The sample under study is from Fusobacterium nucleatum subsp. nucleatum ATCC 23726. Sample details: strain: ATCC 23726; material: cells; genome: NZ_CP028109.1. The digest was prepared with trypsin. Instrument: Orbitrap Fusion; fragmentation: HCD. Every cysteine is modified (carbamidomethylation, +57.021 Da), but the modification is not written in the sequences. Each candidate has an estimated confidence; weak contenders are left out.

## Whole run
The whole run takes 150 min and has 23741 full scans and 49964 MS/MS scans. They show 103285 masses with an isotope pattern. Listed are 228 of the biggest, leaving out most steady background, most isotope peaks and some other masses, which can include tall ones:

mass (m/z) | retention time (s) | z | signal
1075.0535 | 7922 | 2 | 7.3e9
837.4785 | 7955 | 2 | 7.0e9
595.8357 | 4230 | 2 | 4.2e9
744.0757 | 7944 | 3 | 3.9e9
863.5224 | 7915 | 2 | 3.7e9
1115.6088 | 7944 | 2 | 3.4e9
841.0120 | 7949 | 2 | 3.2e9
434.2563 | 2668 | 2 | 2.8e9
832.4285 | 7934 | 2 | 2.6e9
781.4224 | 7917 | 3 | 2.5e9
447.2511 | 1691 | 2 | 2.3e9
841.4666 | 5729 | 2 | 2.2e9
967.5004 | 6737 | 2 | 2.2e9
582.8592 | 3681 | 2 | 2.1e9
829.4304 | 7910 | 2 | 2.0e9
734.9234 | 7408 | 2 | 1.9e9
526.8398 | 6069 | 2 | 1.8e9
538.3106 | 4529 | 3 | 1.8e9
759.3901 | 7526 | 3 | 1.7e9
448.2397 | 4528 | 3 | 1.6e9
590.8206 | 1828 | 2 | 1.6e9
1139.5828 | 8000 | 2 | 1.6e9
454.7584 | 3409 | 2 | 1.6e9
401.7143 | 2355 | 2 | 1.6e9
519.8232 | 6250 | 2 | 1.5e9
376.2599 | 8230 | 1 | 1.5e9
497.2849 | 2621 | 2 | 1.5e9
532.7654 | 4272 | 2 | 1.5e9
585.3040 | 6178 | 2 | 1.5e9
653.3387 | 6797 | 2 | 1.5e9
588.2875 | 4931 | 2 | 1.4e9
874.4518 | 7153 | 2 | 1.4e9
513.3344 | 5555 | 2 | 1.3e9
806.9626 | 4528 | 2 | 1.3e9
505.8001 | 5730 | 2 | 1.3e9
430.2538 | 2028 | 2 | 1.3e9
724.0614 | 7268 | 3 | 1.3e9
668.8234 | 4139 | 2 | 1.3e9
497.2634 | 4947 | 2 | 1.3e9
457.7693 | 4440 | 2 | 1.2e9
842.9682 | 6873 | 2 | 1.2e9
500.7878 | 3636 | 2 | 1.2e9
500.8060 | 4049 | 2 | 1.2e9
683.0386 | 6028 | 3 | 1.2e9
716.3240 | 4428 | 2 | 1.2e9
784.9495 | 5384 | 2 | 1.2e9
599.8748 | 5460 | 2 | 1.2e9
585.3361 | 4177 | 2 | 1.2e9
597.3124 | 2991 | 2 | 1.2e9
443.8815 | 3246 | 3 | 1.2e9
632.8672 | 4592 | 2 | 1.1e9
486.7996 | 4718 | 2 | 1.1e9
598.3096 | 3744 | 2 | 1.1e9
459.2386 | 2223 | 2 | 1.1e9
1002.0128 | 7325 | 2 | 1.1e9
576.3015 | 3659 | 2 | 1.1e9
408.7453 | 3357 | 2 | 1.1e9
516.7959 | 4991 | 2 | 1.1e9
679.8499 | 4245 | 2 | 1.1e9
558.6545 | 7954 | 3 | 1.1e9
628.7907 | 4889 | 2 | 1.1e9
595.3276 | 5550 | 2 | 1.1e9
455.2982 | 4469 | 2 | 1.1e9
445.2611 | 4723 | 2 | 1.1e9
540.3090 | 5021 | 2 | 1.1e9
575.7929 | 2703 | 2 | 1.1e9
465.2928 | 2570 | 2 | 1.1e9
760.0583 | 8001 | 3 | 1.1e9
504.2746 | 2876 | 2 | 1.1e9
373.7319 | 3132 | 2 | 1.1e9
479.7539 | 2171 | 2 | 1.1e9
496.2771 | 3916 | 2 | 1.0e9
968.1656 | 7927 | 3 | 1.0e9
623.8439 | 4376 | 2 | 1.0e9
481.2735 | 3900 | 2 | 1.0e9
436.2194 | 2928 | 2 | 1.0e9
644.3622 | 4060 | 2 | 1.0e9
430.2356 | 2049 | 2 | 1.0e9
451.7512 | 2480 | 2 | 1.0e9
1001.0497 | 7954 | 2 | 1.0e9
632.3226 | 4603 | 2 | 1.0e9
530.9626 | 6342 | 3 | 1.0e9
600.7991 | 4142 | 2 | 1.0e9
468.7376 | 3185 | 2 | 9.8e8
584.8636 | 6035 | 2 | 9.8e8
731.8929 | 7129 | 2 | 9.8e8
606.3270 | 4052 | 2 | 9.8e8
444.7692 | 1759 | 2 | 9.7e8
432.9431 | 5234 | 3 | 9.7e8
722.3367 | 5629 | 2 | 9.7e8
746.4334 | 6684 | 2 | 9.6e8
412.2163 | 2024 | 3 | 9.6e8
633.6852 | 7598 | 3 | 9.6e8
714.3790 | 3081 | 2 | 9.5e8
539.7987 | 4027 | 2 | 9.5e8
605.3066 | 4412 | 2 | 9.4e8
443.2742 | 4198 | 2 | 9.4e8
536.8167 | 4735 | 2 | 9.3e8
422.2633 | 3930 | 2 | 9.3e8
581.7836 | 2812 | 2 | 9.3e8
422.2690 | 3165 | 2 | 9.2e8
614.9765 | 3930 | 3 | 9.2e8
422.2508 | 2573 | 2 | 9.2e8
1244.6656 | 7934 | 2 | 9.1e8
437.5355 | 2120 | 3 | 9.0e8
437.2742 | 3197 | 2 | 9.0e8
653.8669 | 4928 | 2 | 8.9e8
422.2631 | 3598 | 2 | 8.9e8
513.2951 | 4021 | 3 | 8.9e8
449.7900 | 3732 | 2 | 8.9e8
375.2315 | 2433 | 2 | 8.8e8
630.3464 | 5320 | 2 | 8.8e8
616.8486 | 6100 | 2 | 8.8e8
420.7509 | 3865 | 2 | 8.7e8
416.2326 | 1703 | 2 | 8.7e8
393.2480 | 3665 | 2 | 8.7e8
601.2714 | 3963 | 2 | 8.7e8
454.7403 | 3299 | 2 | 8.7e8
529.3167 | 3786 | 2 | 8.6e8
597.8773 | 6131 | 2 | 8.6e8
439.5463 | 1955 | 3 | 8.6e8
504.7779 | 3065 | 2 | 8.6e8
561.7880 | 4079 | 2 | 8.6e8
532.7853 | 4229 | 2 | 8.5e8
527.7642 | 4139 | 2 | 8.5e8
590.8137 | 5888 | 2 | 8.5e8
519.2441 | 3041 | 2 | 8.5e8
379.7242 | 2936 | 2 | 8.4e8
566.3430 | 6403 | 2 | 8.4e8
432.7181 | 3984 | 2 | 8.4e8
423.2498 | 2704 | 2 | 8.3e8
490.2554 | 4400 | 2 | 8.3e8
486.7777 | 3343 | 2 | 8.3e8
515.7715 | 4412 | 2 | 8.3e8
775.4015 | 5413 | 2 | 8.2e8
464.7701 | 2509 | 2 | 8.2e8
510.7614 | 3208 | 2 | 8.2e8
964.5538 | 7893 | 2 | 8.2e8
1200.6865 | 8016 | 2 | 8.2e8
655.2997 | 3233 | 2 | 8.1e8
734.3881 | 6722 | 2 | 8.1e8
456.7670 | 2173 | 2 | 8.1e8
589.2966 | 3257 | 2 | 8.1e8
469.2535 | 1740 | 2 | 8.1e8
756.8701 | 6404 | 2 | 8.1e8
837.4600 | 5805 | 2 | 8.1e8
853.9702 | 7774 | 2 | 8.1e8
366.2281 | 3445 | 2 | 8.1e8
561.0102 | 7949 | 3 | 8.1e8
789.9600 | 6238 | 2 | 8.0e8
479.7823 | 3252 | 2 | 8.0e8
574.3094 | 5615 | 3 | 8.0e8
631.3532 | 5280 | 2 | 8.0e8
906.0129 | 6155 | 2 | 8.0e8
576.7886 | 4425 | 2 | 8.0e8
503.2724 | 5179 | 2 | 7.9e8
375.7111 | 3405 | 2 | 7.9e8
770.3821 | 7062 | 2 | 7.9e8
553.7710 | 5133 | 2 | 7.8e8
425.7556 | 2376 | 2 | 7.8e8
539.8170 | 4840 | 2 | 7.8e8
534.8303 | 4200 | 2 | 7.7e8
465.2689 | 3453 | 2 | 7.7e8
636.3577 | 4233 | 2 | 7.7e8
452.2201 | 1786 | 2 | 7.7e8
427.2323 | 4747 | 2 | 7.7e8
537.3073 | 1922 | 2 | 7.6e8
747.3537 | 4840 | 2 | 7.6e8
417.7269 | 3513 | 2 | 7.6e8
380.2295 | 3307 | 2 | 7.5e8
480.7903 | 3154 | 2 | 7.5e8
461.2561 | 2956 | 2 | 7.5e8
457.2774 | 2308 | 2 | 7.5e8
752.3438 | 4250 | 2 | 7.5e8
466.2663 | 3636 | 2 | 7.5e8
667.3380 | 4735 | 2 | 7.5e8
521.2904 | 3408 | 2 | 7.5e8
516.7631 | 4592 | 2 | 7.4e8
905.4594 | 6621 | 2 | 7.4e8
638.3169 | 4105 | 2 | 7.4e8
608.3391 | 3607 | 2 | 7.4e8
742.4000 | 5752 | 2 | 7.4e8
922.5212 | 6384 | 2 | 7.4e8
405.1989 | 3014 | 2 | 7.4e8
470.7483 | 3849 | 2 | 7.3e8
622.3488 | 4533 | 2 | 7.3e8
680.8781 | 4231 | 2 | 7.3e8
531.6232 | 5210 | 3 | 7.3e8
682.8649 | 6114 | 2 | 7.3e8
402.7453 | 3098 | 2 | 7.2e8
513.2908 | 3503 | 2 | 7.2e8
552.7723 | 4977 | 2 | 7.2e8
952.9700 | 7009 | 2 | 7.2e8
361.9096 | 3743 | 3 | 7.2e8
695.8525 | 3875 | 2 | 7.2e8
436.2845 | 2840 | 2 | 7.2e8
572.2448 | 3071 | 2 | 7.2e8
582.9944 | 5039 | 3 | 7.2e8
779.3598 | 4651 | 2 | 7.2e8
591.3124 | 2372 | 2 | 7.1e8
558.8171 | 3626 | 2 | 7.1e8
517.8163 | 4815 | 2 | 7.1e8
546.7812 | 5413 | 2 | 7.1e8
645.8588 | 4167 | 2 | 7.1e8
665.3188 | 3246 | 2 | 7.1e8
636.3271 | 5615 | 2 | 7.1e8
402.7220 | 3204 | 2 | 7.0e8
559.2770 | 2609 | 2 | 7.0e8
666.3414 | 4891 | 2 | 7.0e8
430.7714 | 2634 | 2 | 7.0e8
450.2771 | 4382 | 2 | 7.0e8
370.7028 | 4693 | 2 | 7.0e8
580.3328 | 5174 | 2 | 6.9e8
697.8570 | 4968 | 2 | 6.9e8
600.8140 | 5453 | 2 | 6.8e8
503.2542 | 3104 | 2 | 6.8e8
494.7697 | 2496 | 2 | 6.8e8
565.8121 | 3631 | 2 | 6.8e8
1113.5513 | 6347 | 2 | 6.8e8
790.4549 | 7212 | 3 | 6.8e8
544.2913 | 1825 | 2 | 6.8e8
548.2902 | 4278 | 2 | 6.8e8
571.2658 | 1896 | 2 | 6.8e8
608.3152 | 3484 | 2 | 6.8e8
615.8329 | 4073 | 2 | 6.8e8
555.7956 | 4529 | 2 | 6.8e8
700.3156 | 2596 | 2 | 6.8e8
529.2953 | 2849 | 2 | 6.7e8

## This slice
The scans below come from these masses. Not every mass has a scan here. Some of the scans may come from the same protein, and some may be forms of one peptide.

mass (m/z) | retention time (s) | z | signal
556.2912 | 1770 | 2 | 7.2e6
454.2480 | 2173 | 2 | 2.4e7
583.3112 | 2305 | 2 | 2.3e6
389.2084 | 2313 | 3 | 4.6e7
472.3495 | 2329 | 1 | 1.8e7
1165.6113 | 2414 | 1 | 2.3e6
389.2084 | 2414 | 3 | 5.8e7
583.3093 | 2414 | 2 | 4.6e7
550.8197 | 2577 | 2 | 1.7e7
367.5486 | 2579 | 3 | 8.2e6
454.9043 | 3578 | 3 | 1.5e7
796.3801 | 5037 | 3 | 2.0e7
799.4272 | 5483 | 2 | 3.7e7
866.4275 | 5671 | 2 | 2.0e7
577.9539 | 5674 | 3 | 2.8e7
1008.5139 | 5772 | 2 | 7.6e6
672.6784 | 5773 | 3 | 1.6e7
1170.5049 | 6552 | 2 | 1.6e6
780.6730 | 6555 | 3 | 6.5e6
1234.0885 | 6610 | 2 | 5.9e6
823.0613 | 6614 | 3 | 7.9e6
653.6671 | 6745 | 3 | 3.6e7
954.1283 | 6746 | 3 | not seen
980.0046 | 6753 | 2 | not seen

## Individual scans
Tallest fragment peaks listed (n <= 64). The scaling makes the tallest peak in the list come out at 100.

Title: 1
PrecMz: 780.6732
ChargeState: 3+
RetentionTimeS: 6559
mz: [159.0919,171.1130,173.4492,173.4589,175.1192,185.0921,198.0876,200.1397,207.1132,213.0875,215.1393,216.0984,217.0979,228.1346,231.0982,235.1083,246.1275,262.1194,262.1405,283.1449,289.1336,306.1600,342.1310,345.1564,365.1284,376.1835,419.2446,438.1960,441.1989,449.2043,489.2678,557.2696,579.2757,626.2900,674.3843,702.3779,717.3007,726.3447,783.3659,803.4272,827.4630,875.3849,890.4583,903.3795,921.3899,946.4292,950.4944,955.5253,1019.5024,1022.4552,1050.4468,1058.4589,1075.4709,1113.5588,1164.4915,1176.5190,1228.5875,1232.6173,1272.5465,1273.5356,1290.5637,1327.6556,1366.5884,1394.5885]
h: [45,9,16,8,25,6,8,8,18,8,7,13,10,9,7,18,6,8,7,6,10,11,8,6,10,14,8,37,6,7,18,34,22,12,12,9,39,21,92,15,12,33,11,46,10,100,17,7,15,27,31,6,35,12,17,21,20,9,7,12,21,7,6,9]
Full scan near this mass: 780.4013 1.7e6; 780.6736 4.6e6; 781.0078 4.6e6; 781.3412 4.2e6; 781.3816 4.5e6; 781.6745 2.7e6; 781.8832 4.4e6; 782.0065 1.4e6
What it could be:
* LGRDDCWFNTEYGFCLMR (high, 99%)
From: Tetratricopeptide repeat protein (HMPREF0397_0477, D5RB92)
Fragment matches: 159.0919 imm W; 171.1130 b2; 175.1192 y1; 198.0876 NT-H2O internal; 213.0875 TE-H2O internal; 216.0984 NT internal; 231.0982 TE internal; 262.1194 FN internal; 289.1336 y2-NH3; 306.1600 y2; 365.1284 GFC internal; 419.2446 y3; 557.2696 b5; 579.2757 y4; 717.3007 b6; 726.3447 y5; 783.3659 y6; 875.3849 a7; 903.3795 b7; 946.4292 y7; 1022.4552 a8; 1050.4468 b8; 1075.4709 y8; 1164.4915 b9; 1176.5190 y9; 1272.5465 y10-H2O; 1273.5356 y10-NH3; 1290.5637 y10; 1366.5884 a11; 1394.5885 b11
Likely co-fragmented peptide: FSVDYFTNVLNDK/2 at m/z 781.38, with 235.1083 b2; 262.1405 y2; 376.1835 y3; 449.2043 b4; 489.2678 y4; 702.3779 y6; 803.4272 y7; 950.4944 y8; 1113.5588 y9; 1228.5875 y10; 1327.6556 y11

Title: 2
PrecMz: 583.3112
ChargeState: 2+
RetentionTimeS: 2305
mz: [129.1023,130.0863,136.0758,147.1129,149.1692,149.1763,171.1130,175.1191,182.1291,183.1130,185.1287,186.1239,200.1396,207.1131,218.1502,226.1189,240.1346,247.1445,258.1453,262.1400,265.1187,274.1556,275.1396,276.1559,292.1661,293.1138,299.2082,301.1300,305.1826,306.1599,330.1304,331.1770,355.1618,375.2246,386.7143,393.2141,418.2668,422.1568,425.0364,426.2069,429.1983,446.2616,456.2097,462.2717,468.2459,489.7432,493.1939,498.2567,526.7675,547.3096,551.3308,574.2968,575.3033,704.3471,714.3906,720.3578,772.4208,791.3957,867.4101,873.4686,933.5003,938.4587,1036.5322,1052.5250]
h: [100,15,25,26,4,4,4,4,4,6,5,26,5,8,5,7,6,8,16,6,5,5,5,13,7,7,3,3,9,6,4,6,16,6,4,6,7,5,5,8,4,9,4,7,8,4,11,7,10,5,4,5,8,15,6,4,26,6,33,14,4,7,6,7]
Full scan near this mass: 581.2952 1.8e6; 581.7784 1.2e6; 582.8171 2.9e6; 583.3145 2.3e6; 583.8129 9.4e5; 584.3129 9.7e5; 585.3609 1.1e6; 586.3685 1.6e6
What it could be:
* LGKYEEAVEK (high, 98%)
From: Tetratricopeptide repeat protein (HMPREF0397_0477, D5RB92)
Fragment matches: 129.1023 y1-H2O; 130.0863 y1-NH3; 136.0758 imm Y; 147.1129 y1; 171.1130 b2; 258.1453 y2-H2O; 276.1559 y2; 299.2082 b3; 330.1304 EEA internal; 375.2246 y3; 422.1568 YEE internal; 429.1983 EEAV internal; 446.2616 y4; 462.2717 b4; 489.7432 y8-NH3^2; 493.1939 YEEA internal; 498.2567 y8^2; 526.7675 y9^2; 575.3033 y5; 704.3471 y6; 720.3578 b6; 791.3957 b7; 867.4101 y7; 1052.5250 y9

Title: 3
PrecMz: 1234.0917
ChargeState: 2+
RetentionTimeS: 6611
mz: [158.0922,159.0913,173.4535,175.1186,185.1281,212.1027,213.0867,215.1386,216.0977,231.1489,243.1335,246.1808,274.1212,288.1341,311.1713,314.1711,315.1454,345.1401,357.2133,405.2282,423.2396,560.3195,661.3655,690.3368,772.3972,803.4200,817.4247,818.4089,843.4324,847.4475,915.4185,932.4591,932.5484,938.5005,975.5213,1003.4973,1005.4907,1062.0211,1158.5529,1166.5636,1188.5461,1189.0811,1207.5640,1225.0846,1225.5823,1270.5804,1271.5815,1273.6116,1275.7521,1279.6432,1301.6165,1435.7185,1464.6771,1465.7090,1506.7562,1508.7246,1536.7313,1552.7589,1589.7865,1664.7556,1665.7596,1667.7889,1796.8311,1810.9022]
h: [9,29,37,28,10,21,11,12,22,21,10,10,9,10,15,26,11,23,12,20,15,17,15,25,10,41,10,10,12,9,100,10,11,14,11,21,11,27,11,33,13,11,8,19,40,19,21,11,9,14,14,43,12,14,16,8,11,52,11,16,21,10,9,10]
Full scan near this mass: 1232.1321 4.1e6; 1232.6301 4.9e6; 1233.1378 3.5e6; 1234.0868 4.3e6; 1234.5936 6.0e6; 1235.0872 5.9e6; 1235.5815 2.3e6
What it could be:
* SQELGREDSWIYAEIGQCLGR (high, 99%)
From: Tetratricopeptide repeat protein (HMPREF0397_0477, D5RB92)
Fragment matches: 158.0922 y1-NH3; 159.0913 imm W; 175.1186 y1; 215.1386 EL-CO internal; 216.0977 b2; 243.1335 EL internal; 274.1212 SW internal; 314.1711 AEI internal; 345.1401 b3; 690.3368 y6; 803.4200 y7; 915.4185 b8; 932.4591 y8; 1003.4973 y9; 1005.4907 y17^2; 1062.0211 y18^2; 1166.5636 y10; 1225.0846 precursor-H2O^2; 1225.5823 precursor-NH3^2; 1273.6116 a11; 1279.6432 y11; 1301.6165 b11; 1464.6771 b12; 1552.7589 y13; 1664.7556 b14; 1665.7596 b14 13C; 1667.7889 y14; 1796.8311 y15

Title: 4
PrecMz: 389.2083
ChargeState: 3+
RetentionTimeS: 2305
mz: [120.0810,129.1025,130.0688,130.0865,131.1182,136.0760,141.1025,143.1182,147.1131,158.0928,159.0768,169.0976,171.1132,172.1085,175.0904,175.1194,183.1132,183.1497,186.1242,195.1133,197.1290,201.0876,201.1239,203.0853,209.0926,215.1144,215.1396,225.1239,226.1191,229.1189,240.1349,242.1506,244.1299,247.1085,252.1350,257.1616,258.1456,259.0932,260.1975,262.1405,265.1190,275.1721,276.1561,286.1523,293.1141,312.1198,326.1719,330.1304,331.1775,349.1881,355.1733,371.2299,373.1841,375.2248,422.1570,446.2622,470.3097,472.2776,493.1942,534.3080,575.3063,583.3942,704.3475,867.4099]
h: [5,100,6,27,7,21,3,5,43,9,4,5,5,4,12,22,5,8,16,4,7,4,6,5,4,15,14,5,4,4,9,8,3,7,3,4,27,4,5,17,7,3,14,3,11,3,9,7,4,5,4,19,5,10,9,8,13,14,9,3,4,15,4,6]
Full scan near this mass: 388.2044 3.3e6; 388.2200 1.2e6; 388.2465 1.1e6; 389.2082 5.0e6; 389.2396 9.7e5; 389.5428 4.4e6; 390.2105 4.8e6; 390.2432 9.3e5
The same neutral mass as scan 2, at another charge and at about the same time. Recurring here: scan 2's b2, y1, y2, y3, y4, y5, y6 and y7.
What it could be:
* LGKYEEAVEK (fairly high, 90%)
* LGKYEEGIEK (very low, 5%)
More than one peptide fits the precursor and some of the fragments.
From: Tetratricopeptide repeat protein (HMPREF0397_0477, D5RB92)
Fragment matches, taking the likeliest candidate: 129.1025 y1-H2O; 130.0688 y2-NH3^2; 130.0865 y1-NH3; 136.0760 imm Y; 141.1025 b3-H2O^2; 143.1182 a2; 147.1131 y1; 171.1132 b2; 258.1456 y2-H2O; 276.1561 y2; 312.1198 EEA-H2O internal; 330.1304 EEA internal; 349.1881 GKY internal; 375.2248 y3; 422.1570 YEE internal; 446.2622 y4; 493.1942 YEEA internal; 575.3063 y5; 704.3475 y6; 867.4099 y7

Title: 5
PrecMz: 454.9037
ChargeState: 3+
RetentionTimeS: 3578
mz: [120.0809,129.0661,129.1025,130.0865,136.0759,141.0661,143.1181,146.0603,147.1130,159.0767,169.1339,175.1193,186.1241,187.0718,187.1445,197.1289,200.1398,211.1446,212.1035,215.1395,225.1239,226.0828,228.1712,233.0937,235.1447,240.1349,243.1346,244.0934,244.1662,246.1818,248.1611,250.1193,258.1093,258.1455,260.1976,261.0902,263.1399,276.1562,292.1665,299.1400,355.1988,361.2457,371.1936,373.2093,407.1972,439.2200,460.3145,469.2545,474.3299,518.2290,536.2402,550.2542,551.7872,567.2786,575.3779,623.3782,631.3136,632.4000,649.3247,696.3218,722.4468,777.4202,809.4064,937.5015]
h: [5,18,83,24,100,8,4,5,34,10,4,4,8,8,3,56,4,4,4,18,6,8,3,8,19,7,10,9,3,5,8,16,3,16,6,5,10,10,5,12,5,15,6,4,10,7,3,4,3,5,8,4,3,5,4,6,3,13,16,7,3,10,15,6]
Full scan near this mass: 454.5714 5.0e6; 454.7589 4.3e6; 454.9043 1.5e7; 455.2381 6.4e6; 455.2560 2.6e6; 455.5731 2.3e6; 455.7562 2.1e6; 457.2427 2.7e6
What it could be:
* VYYKLEQYEK (high, 99%)
From: Tetratricopeptide repeat protein (HMPREF0397_0477, D5RB92)
Fragment matches: 129.1025 y1-H2O; 130.0865 y1-NH3; 136.0759 imm Y; 147.1130 y1; 235.1447 a2; 258.1455 y2-H2O; 263.1399 b2; 276.1562 y2; 371.1936 LEQ internal; 439.2200 y3; 469.2545 y7^2; 550.2542 y4-NH3; 567.2786 y4; 696.3218 y5; 809.4064 y6; 937.5015 y7
Likely co-fragmented peptide: GEVYVLTK/2 at m/z 454.76, with 187.0718 b2; 248.1611 y2; 361.2457 y3; 460.3145 y4; 623.3782 y5; 722.4468 y6

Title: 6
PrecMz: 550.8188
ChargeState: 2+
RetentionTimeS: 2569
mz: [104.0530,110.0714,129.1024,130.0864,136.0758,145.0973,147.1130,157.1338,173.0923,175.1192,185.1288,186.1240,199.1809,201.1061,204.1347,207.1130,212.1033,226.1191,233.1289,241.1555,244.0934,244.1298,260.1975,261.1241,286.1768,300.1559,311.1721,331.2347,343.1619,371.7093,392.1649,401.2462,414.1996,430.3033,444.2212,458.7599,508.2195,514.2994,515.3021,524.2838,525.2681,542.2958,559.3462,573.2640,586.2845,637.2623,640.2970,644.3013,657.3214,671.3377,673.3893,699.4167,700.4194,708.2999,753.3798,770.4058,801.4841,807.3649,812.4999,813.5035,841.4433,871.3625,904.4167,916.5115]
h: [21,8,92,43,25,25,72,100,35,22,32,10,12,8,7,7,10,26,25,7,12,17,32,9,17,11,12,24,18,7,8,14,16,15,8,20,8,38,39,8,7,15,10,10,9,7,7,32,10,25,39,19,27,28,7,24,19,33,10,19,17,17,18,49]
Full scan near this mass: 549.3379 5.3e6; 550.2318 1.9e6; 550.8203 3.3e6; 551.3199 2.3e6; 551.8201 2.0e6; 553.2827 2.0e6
What it could be:
* ALDKNEVALK (high, 99%)
From: Tetratricopeptide repeat protein (HMPREF0397_0477, D5RB92)
Fragment matches: 129.1024 y1-H2O; 130.0864 y1-NH3; 147.1130 y1; 157.1338 a2; 185.1288 b2; 244.0934 NE internal; 244.1298 DK internal; 260.1975 y2; 300.1559 b3; 331.2347 y3; 343.1619 NEV internal; 401.2462 y7^2; 414.1996 NEVA internal; 430.3033 y4; 458.7599 y8^2; 515.3021 y9^2; 524.2838 b5-H2O; 525.2681 b5-NH3; 542.2958 b5; 559.3462 y5; 671.3377 b6; 673.3893 y6; 753.3798 b7-NH3; 770.4058 b7; 801.4841 y7; 841.4433 b8; 916.5115 y8
Likely co-fragmented peptide: TAIIGKPNVGK/2 at m/z 549.34, with 173.0923 b2; 204.1347 y2; 286.1768 b3; 514.2994 y5; 699.4167 y7; 812.4999 y8

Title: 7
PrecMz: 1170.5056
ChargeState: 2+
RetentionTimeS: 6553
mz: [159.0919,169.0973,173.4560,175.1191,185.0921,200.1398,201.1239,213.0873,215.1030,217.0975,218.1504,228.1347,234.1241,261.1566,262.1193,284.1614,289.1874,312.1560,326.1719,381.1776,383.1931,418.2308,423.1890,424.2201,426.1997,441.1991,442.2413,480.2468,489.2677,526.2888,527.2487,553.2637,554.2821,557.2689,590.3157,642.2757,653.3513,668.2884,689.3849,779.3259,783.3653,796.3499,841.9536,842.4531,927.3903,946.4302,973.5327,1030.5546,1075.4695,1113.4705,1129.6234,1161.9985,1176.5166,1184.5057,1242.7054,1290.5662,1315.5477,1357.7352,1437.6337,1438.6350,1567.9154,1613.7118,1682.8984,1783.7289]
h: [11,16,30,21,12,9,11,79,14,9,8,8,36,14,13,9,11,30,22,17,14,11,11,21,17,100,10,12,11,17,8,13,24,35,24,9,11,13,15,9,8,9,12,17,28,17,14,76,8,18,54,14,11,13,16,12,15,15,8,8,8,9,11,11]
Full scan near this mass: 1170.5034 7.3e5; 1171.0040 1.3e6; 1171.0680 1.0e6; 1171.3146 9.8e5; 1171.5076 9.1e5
Same neutral mass as scan 1, in a different charge state and at about the same time. Recurring here: that scan's b5, y1, y6, y7, y8, y9 and y10.
What it could be:
* LGRDDCWFNTEYGFCLMR (fairly high, 90%)
From: Tetratricopeptide repeat protein (HMPREF0397_0477, D5RB92)
Fragment matches: 159.0919 imm W; 175.1191 y1; 442.2413 b4; 557.2689 b5; 779.3259 b12^2; 783.3653 y6; 946.4302 y7; 1075.4695 y8; 1161.9985 precursor-NH3^2; 1176.5166 y9; 1290.5662 y10; 1437.6337 y11; 1438.6350 y11 13C; 1783.7289 y13

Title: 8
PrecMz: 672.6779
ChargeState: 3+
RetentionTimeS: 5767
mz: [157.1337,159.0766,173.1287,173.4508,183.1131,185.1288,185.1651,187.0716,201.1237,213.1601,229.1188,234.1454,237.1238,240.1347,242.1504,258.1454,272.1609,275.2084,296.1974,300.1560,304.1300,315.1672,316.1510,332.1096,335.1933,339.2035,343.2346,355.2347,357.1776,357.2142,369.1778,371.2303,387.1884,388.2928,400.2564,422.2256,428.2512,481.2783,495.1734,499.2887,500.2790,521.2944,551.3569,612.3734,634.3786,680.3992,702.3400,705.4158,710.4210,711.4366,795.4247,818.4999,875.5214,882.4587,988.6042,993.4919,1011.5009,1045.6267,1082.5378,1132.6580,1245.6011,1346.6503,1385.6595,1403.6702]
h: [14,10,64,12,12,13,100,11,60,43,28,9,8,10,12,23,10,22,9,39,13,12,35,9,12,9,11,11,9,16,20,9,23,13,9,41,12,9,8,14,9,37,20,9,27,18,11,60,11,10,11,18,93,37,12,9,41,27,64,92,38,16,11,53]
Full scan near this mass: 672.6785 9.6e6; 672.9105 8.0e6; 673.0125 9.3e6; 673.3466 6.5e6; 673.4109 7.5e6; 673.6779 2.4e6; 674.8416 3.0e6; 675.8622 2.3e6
What it could be:
* LSLDALGTYAESDEYLKK (high, 99%)
From: Tetratricopeptide repeat protein (HMPREF0397_0477, D5RB92)
Fragment matches: 173.1287 a2; 183.1131 b2-H2O; 201.1237 b2; 242.1504 ALG internal; 272.1609 LGT internal; 275.2084 y2; 296.1974 b3-H2O; 300.1560 LDA internal; 316.1510 SLD internal; 332.1096 ESD internal; 357.1776 DALG internal; 387.1884 SLDA internal; 388.2928 y3; 495.1734 SDEY internal; 551.3569 y4; 680.3992 y5; 702.3400 y12^2; 795.4247 y6; 882.4587 y7; 993.4919 y8-H2O; 1011.5009 y8; 1082.5378 y9; 1245.6011 y10; 1346.6503 y11; 1385.6595 y12-H2O; 1403.6702 y12
Likely co-fragmented peptide: VLSGLGIAIVSTSK/2 at m/z 672.91, with 213.1601 b2; 234.1454 y2; 335.1933 y3; 357.2142 b4; 422.2256 y4; 521.2944 y5; 634.3786 y6; 705.4158 y7; 711.4366 b8; 818.4999 y8; 875.5214 y9; 988.6042 y10; 1045.6267 y11; 1132.6580 y12

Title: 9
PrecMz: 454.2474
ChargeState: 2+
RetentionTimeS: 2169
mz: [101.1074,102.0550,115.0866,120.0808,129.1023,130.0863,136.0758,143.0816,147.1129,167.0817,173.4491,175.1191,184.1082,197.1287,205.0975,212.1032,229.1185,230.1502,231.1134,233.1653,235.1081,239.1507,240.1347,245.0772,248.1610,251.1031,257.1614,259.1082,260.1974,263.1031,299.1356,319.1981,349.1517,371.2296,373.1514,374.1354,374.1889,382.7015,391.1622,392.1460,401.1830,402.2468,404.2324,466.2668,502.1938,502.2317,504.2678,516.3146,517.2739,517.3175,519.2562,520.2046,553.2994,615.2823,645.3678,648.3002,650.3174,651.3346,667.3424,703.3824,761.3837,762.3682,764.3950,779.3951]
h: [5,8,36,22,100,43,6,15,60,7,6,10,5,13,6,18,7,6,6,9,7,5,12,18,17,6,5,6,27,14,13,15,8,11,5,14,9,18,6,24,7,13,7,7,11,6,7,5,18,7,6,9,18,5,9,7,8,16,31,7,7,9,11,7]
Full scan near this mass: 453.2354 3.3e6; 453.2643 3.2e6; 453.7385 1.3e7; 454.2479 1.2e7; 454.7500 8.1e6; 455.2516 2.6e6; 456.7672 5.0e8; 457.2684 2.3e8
What it could be:
* KQFDEIK (high, 99%)
From: Tetratricopeptide repeat protein (HMPREF0397_0477, D5RB92)
Fragment matches: 101.1074 a1; 102.0550 imm E; 120.0808 imm F; 129.1023 y1-H2O; 130.0863 y1-NH3; 147.1129 y1; 239.1507 b2-H2O; 240.1347 b2-NH3; 257.1614 b2; 260.1974 y2; 371.2296 y3-H2O; 374.1354 FDE-H2O internal; 391.1622 QFD internal; 392.1460 FDE internal; 404.2324 b3; 502.2317 b4-NH3; 504.2678 y4; 519.2562 b4; 520.2046 QFDE internal; 648.3002 b5; 651.3346 y5; 761.3837 b6; 762.3682 y6-NH3; 779.3951 y6

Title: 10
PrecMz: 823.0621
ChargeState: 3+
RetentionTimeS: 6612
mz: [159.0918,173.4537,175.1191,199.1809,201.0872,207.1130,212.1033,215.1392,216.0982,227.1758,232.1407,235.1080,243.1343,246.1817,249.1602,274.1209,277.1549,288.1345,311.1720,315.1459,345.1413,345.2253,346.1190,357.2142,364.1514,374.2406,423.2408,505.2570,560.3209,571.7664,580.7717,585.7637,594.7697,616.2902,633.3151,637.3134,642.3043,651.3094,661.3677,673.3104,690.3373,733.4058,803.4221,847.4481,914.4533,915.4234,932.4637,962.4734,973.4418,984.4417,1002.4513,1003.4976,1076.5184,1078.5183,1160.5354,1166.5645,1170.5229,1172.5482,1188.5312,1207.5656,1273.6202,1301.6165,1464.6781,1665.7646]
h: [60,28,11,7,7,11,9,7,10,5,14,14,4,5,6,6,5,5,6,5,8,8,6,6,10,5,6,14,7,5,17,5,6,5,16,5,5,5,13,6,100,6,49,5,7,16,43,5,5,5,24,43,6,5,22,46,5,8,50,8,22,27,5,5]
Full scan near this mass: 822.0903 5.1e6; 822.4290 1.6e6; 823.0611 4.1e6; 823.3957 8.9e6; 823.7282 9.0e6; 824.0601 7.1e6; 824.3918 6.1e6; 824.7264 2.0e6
The same neutral mass as scan 3, at another charge and at about the same time. Recurring here: that scan's b11, b12, y1, y6, y7, y8, y9 and y10.
What it could be:
* SQELGREDSWIYAEIGQCLGR (high, 99%)
From: Tetratricopeptide repeat protein (HMPREF0397_0477, D5RB92)
Fragment matches: 159.0918 imm W; 175.1191 y1; 201.0872 AE internal; 207.1130 YA-CO internal; 215.1392 EL-CO internal; 216.0982 b2; 232.1407 y2; 235.1080 YA internal; 243.1343 EL internal; 249.1602 IY-CO internal; 274.1209 SW internal; 277.1549 IY internal; 345.1413 b3; 345.2253 y3; 346.1190 GQC internal; 364.1514 YAE internal; 505.2570 y4; 585.7637 b10-H2O^2; 594.7697 b10^2; 616.2902 y5-NH3; 633.3151 y5; 642.3043 b11-H2O^2; 651.3094 b11^2; 673.3104 y6-NH3; 690.3373 y6; 803.4221 y7; 914.4533 y8-H2O; 915.4234 b8; 932.4637 y8; 984.4417 b9-H2O; 1002.4513 b9; 1003.4976 y9; 1160.5354 a10; 1166.5645 y10; 1170.5229 b10-H2O; 1188.5312 b10; 1273.6202 a11; 1301.6165 b11; 1464.6781 b12
Likely co-fragmented peptide: KFFPNVTDEEWNDWTWQVK/3 at m/z 823.72, with 246.1817 y2; 374.2406 y3; 423.2408 b3; 560.3209 y4; 661.3677 y5; 733.4058 b6; 847.4481 y6; 962.4734 y7; 1076.5184 y8; 1078.5183 b9; 1207.5656 b10

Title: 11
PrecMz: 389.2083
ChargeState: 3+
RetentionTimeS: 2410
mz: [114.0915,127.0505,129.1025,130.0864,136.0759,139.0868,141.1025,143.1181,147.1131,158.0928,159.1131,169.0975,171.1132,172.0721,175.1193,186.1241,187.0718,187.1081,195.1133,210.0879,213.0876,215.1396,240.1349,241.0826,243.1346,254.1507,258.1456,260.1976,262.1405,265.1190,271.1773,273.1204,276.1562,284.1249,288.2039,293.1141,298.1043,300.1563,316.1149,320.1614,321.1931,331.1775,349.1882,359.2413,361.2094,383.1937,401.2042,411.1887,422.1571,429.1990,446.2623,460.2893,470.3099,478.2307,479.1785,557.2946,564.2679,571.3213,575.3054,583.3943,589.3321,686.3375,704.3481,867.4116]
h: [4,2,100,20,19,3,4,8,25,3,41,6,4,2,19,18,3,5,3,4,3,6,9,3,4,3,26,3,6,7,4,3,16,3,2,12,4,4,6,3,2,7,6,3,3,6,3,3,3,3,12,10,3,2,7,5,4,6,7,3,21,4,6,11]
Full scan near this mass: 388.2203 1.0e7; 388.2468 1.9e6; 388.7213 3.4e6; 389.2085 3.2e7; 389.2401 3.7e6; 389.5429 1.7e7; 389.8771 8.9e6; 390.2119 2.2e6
What it could be:
* LGKYEEGIEK (medium, 70%)
* LGKYEEAVEK (very low, 25%)
More than one peptide fits the precursor and some of the fragments.
From: Tetratricopeptide repeat protein (HMPREF0397_0477, D5RB92), if the peptide is right
Fragment matches, taking the likeliest candidate: 129.1025 y1-H2O; 130.0864 y1-NH3; 136.0759 imm Y; 141.1025 b3-H2O^2; 143.1181 a2; 147.1131 y1; 171.1132 b2; 258.1456 y2-H2O; 276.1562 y2; 298.1043 EEG-H2O internal; 300.1563 EGI internal; 316.1149 EEG internal; 349.1882 GKY internal; 422.1571 YEE internal; 429.1990 EEGI internal; 446.2623 y4; 478.2307 GKYE internal; 479.1785 YEEG internal; 557.2946 y5-H2O; 575.3054 y5; 686.3375 y6-H2O; 704.3481 y6; 867.4116 y7

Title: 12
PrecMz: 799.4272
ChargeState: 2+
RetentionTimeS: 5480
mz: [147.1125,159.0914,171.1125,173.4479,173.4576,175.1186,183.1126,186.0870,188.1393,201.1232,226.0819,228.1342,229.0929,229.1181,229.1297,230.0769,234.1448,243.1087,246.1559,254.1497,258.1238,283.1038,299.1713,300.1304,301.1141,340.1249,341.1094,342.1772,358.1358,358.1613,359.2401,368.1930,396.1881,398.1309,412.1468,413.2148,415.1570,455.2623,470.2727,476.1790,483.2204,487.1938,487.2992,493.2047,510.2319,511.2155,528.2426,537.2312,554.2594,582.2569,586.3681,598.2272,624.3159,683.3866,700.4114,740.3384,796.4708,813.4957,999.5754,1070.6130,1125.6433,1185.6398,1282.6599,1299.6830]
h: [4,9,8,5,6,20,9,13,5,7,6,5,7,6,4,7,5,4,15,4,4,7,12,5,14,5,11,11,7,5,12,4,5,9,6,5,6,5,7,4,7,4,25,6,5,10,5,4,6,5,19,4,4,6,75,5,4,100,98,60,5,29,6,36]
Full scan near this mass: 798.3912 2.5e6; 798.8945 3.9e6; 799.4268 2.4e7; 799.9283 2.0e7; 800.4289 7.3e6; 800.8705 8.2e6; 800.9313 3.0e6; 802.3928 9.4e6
What it could be:
* LGQNDAWINVQIAR (high, 99%)
From: Tetratricopeptide repeat protein (HMPREF0397_0477, D5RB92)
Fragment matches: 159.0914 imm W; 171.1125 b2; 175.1186 y1; 186.0870 GQ internal; 228.1342 IN internal; 229.1297 y2-NH3; 230.0769 ND internal; 243.1087 QN internal; 246.1559 y2; 258.1238 AW internal; 299.1713 b3; 300.1304 GQN internal; 301.1141 NDA internal; 342.1772 NVQ internal; 358.1358 QND internal; 359.2401 y3; 396.1881 b4-NH3; 413.2148 b4; 415.1570 GQND internal; 455.2623 INVQ internal; 470.2727 y4-NH3; 487.1938 NDAW internal; 487.2992 y4; 510.2319 b5-H2O; 511.2155 b5-NH3; 528.2426 b5; 582.2569 b6-NH3; 586.3681 y5; 683.3866 y6-NH3; 700.4114 y6; 796.4708 y7-NH3; 813.4957 y7; 999.5754 y8; 1070.6130 y9; 1185.6398 y10; 1282.6599 y11-NH3; 1299.6830 y11

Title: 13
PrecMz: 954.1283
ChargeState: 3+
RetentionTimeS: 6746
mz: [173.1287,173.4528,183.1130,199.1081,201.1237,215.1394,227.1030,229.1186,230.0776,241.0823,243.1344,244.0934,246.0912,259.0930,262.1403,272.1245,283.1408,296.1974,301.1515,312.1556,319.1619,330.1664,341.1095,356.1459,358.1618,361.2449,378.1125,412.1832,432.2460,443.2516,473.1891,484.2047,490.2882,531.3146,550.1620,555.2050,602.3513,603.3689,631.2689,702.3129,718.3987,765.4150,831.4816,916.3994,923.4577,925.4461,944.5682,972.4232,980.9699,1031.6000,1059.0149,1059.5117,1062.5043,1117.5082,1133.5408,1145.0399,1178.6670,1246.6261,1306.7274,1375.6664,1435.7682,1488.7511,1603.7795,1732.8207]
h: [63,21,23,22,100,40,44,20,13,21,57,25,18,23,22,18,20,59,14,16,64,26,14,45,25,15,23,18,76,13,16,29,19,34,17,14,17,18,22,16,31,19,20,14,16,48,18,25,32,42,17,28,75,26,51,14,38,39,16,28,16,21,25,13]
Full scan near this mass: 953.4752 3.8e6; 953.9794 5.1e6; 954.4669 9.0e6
What it could be:
* LSLEEGDGVDLEDLELAHCYAVLGDK (low, 50%)
* LSLEEGDGVDLEDIELAHCYAVLGDK (low, 50%)
I/L variants: identical fragment masses.
From: Tetratricopeptide repeat protein (HMPREF0397_0477, D5RB92)
Fragment matches, taking the likeliest candidate: 173.1287 a2; 183.1130 b2-H2O; 201.1237 b2; 215.1394 LE-CO internal; 229.1186 DL internal; 230.0776 GDG internal; 241.0823 EE-H2O internal; 243.1344 LE internal; 259.0930 EE internal; 262.1403 y2; 272.1245 DGV internal; 296.1974 b3-H2O; 301.1515 y3-H2O; 312.1556 SLE-H2O internal; 319.1619 y3; 330.1664 SLE internal; 358.1618 DLE internal; 432.2460 y4; 443.2516 b4; 473.1891 DLED internal; 531.3146 y5; 602.3513 y6; 765.4150 y7; 923.4577 y16^2; 925.4461 y8; 980.9699 y17^2; 1059.0149 y19^2; 1059.5117 y19^2 13C; 1062.5043 y9; 1133.5408 y10; 1145.0399 y21^2; 1246.6261 y11; 1375.6664 y12; 1488.7511 y13; 1603.7795 y14; 1732.8207 y15
Likely co-fragmented peptide: MNPEEQFSLIDIETIK/2 at m/z 953.98, with 246.0912 b2; 361.2449 y3; 490.2882 y4; 603.3689 y5; 718.3987 y6; 831.4816 y7; 944.5682 y8; 1031.6000 y9; 1178.6670 y10; 1306.7274 y11; 1435.7682 y12

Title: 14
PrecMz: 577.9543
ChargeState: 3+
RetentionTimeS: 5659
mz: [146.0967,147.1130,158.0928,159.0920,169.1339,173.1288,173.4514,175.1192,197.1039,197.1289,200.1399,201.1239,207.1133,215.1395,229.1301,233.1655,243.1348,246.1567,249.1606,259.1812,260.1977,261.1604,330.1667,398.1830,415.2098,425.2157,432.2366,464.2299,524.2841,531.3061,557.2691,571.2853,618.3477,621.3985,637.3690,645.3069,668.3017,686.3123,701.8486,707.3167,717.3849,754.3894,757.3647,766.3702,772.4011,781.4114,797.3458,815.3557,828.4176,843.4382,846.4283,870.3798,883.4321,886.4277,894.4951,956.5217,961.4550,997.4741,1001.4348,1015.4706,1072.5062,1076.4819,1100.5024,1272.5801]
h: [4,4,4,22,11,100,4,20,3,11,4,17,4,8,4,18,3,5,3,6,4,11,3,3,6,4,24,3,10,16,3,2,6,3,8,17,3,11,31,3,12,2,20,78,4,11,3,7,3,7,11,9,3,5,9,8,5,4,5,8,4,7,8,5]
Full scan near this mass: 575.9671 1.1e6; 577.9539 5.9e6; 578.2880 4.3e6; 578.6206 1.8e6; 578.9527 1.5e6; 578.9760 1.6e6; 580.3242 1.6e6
What it could be:
* SIELGRDDEWVWAR (high, 99%)
From: Tetratricopeptide repeat protein (HMPREF0397_0477, D5RB92)
Fragment matches: 158.0928 y1-NH3; 159.0920 imm W; 173.1288 a2; 175.1192 y1; 201.1239 b2; 215.1395 IE-CO internal; 229.1301 y2-NH3; 243.1348 IE internal; 246.1567 y2; 330.1667 b3; 415.2098 y3-NH3; 432.2366 y3; 531.3061 y4; 645.3069 y10^2; 701.8486 y11^2; 717.3849 y5; 757.3647 y12-H2O^2; 766.3702 y12^2; 828.4176 y6-H2O; 846.4283 y6; 886.4277 b8; 961.4550 y7; 1015.4706 b9; 1076.4819 y8; 1272.5801 y10-NH3

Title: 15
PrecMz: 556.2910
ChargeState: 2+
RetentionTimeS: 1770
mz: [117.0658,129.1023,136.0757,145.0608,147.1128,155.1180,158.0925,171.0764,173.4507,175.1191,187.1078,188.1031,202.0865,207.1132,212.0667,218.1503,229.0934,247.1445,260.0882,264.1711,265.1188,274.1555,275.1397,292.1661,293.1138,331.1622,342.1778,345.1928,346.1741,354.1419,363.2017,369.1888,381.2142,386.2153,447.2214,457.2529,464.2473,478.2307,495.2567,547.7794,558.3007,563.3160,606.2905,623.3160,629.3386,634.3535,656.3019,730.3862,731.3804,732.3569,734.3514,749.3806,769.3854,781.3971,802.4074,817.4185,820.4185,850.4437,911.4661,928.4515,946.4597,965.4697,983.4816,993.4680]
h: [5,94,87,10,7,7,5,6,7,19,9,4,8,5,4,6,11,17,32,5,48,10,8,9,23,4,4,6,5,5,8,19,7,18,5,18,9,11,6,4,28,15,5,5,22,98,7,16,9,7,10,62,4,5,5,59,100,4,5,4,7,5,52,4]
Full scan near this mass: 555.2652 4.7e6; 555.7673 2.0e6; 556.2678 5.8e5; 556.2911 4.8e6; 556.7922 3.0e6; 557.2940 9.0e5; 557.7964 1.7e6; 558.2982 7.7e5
What it could be:
* KYVTMNIDK (medium, 65%)
From: Transposase (PSR69_00590, A0AAX3MB26), if the peptide is right
Fragment matches: 129.1023 y1-H2O; 136.0757 imm Y; 147.1128 y1; 264.1711 a2; 274.1555 b2-H2O; 275.1397 b2-NH3; 292.1661 b2; 369.1888 b6^2; 547.7794 precursor-NH3^2; 606.2905 b5-NH3; 623.3160 b5; 802.4074 y7-H2O; 820.4185 y7; 850.4437 b7; 965.4697 b8; 983.4816 y8

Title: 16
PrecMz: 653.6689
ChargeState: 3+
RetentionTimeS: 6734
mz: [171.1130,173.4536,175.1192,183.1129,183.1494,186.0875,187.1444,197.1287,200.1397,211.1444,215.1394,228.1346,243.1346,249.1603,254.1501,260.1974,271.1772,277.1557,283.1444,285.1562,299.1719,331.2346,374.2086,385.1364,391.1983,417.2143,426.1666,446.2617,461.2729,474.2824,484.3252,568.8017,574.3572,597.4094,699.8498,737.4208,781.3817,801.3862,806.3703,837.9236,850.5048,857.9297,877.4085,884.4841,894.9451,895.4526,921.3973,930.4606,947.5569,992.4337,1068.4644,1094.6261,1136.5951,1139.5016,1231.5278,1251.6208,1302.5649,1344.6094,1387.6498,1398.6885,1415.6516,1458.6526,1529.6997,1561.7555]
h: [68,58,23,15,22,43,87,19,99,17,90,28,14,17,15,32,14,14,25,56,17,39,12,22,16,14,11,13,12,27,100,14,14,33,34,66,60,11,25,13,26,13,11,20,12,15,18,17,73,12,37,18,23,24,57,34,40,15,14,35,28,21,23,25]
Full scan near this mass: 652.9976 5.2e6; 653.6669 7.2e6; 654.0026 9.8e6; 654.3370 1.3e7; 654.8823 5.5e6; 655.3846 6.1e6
What it could be:
* VANIYFDLERYEDALK (high, 99%)
From: Tetratricopeptide repeat protein (HMPREF0397_0477, D5RB92)
Fragment matches: 171.1130 b2; 260.1974 y2; 285.1562 b3; 299.1719 ANI internal; 331.2346 y3; 391.1983 NIY internal; 426.1666 YFD internal; 446.2617 y4; 568.8017 y9^2; 699.8498 y11^2; 781.3817 y12^2; 806.3703 b7-NH3; 837.9236 y13^2; 894.9451 y14^2; 895.4526 y14^2 13C; 930.4606 y15^2; 1136.5951 y9; 1251.6208 y10; 1398.6885 y11; 1561.7555 y12

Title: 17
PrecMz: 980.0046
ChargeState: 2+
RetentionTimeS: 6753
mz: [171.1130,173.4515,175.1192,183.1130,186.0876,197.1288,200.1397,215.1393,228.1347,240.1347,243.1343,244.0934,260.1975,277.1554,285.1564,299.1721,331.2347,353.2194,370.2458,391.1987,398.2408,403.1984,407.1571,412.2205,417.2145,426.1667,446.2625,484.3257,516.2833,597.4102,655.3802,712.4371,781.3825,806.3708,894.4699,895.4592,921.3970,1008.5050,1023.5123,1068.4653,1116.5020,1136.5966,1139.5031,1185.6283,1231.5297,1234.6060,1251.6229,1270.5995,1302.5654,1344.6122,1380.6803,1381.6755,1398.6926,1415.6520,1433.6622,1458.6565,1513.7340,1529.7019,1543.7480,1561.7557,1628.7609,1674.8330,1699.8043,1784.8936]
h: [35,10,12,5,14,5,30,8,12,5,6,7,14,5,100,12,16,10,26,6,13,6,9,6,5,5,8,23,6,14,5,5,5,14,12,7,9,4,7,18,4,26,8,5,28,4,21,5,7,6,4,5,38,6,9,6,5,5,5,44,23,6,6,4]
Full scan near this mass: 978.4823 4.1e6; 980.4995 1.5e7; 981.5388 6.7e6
Same neutral mass as scan 16, at another charge and at about the same time. Recurring here: scan 16's y2, y3, y4, y9, y10, y11, y12 and y12^2.
What it could be:
* VANIYFDLERYEDALK (fairly high, 90%)
From: Tetratricopeptide repeat protein (HMPREF0397_0477, D5RB92)
Fragment matches: 171.1130 b2; 186.0876 AN internal; 200.1397 NI-CO internal; 215.1393 LE-CO internal; 228.1347 NI internal; 243.1343 LE internal; 260.1975 y2; 277.1554 IY internal; 285.1564 b3; 299.1721 ANI internal; 331.2347 y3; 370.2458 a4; 391.1987 NIY internal; 398.2408 b4; 426.1667 YFD internal; 446.2625 y4; 781.3825 y12^2; 806.3708 b7-NH3; 894.4699 y7; 1023.5123 y8; 1136.5966 y9; 1234.6060 y10-NH3; 1251.6229 y10; 1380.6803 y11-H2O; 1381.6755 y11-NH3; 1398.6926 y11; 1513.7340 b12; 1543.7480 y12-H2O; 1561.7557 y12; 1628.7609 b13; 1674.8330 y13; 1699.8043 b14

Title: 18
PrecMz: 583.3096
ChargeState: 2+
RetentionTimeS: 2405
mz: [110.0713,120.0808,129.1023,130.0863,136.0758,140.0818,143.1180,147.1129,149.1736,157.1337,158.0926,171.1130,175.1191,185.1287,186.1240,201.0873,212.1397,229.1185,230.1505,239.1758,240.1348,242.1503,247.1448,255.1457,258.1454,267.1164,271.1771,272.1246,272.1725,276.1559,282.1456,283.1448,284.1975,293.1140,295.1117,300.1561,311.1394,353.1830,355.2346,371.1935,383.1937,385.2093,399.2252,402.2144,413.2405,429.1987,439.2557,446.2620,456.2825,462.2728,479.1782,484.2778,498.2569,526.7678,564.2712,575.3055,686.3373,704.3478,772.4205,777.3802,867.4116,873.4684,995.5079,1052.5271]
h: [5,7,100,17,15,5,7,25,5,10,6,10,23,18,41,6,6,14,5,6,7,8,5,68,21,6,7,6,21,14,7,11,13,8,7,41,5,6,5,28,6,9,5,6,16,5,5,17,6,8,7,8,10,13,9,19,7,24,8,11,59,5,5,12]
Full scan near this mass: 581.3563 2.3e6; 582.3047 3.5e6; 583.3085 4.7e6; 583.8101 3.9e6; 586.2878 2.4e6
What it could be:
* LGKYEEGIEK (fairly high, 95%)
* LGKYEEAVEK (very low, 5%)
More than one peptide fits the precursor and some of the fragments.
From: Tetratricopeptide repeat protein (HMPREF0397_0477, D5RB92)
Fragment matches, taking the likeliest candidate: 129.1023 y1-H2O; 130.0863 y1-NH3; 136.0758 imm Y; 143.1180 a2; 147.1129 y1; 171.1130 b2; 258.1454 y2-H2O; 276.1559 y2; 282.1456 EGI-H2O internal; 300.1561 EGI internal; 429.1987 EEGI internal; 446.2620 y4; 462.2728 b4; 479.1782 YEEG internal; 498.2569 y8^2; 526.7678 y9^2; 575.3055 y5; 686.3373 y6-H2O; 704.3478 y6; 777.3802 b7; 867.4116 y7; 995.5079 y8; 1052.5271 y9

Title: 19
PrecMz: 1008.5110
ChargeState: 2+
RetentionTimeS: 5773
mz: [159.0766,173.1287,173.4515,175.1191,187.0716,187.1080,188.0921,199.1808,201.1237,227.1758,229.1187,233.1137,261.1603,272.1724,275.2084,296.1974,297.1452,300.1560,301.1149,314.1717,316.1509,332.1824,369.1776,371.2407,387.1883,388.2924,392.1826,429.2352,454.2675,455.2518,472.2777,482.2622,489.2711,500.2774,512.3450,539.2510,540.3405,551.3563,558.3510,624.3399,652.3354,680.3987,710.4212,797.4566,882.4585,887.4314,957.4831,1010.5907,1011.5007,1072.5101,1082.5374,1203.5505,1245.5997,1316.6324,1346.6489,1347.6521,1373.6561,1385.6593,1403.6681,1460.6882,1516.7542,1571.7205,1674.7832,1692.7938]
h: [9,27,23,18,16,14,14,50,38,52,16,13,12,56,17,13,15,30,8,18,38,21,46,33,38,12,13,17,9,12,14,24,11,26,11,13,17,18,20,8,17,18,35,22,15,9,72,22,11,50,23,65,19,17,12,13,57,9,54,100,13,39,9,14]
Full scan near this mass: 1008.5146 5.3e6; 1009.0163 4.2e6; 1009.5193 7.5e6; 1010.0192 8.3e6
Same neutral mass as scan 8, in a different charge state and at about the same time. Recurring here: scan 8's y4, y5, y7, y8, y9, y10, y11 and y12.
What it could be:
* LSLDALGTYAESDEYLKK (high, 99%)
From: Tetratricopeptide repeat protein (HMPREF0397_0477, D5RB92)
Fragment matches: 173.1287 a2; 201.1237 b2; 275.2084 y2; 296.1974 b3-H2O; 300.1560 LDA internal; 316.1509 SLD internal; 387.1883 SLDA internal; 388.2924 y3; 429.2352 b4; 472.2777 a5; 482.2622 b5-H2O; 500.2774 b5; 551.3563 y4; 680.3987 y5; 882.4585 y7; 1011.5007 y8; 1082.5374 y9; 1245.5997 y10; 1346.6489 y11; 1347.6521 y11 13C; 1385.6593 y12-H2O; 1403.6681 y12; 1516.7542 y13

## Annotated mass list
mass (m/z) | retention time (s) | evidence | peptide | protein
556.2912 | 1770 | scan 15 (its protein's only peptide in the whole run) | KYVTMNIDK (uncertain) | Transposase (A0AAX3MB26), if the peptide is right (rests on one peptide)
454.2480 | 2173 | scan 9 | KQFDEIK | Tetratricopeptide repeat protein (D5RB92)
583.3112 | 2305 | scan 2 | LGKYEEAVEK | Tetratricopeptide repeat protein (D5RB92)
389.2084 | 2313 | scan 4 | LGKYEEAVEK | Tetratricopeptide repeat protein (D5RB92)
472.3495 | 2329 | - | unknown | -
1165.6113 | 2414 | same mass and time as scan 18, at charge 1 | LGKYEEGIEK | Tetratricopeptide repeat protein (D5RB92)
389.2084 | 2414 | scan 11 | LGKYEEGIEK (uncertain) | Tetratricopeptide repeat protein (D5RB92), if the peptide is right
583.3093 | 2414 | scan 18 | LGKYEEGIEK | Tetratricopeptide repeat protein (D5RB92)
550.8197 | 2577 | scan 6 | ALDKNEVALK | Tetratricopeptide repeat protein (D5RB92)
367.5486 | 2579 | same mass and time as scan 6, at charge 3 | ALDKNEVALK | Tetratricopeptide repeat protein (D5RB92)
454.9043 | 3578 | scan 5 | VYYKLEQYEK | Tetratricopeptide repeat protein (D5RB92)
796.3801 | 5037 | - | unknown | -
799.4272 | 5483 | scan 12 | LGQNDAWINVQIAR | Tetratricopeptide repeat protein (D5RB92)
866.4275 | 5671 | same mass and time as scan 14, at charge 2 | SIELGRDDEWVWAR | Tetratricopeptide repeat protein (D5RB92)
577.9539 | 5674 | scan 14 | SIELGRDDEWVWAR | Tetratricopeptide repeat protein (D5RB92)
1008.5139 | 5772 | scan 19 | LSLDALGTYAESDEYLKK | Tetratricopeptide repeat protein (D5RB92)
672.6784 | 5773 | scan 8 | LSLDALGTYAESDEYLKK | Tetratricopeptide repeat protein (D5RB92)
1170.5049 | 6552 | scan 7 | LGRDDCWFNTEYGFCLMR | Tetratricopeptide repeat protein (D5RB92)
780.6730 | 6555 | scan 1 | LGRDDCWFNTEYGFCLMR | Tetratricopeptide repeat protein (D5RB92)
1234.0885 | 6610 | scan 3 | SQELGREDSWIYAEIGQCLGR | Tetratricopeptide repeat protein (D5RB92)
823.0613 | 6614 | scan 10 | SQELGREDSWIYAEIGQCLGR | Tetratricopeptide repeat protein (D5RB92)
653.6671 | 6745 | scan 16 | VANIYFDLERYEDALK | Tetratricopeptide repeat protein (D5RB92)
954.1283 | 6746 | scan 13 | LSLEEGDGVDLEDLELAHCYAVLGDK (I or L uncertain) | Tetratricopeptide repeat protein (D5RB92)
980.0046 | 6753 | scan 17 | VANIYFDLERYEDALK | Tetratricopeptide repeat protein (D5RB92)

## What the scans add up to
- Scans 1, 2, 3, 4, 5, 6, 7, 8, 9, 10, 12, 13, 14, 16, 17, 18 and 19: 12 peptides of Tetratricopeptide repeat protein (HMPREF0397_0477, D5RB92). These scans cover residues 331-340, 351-364, 368-377, 419-436, 555-585, 670-699, 730-739, 746-771 and 780-803 of its 813 residues. Scan 11 may belong here too.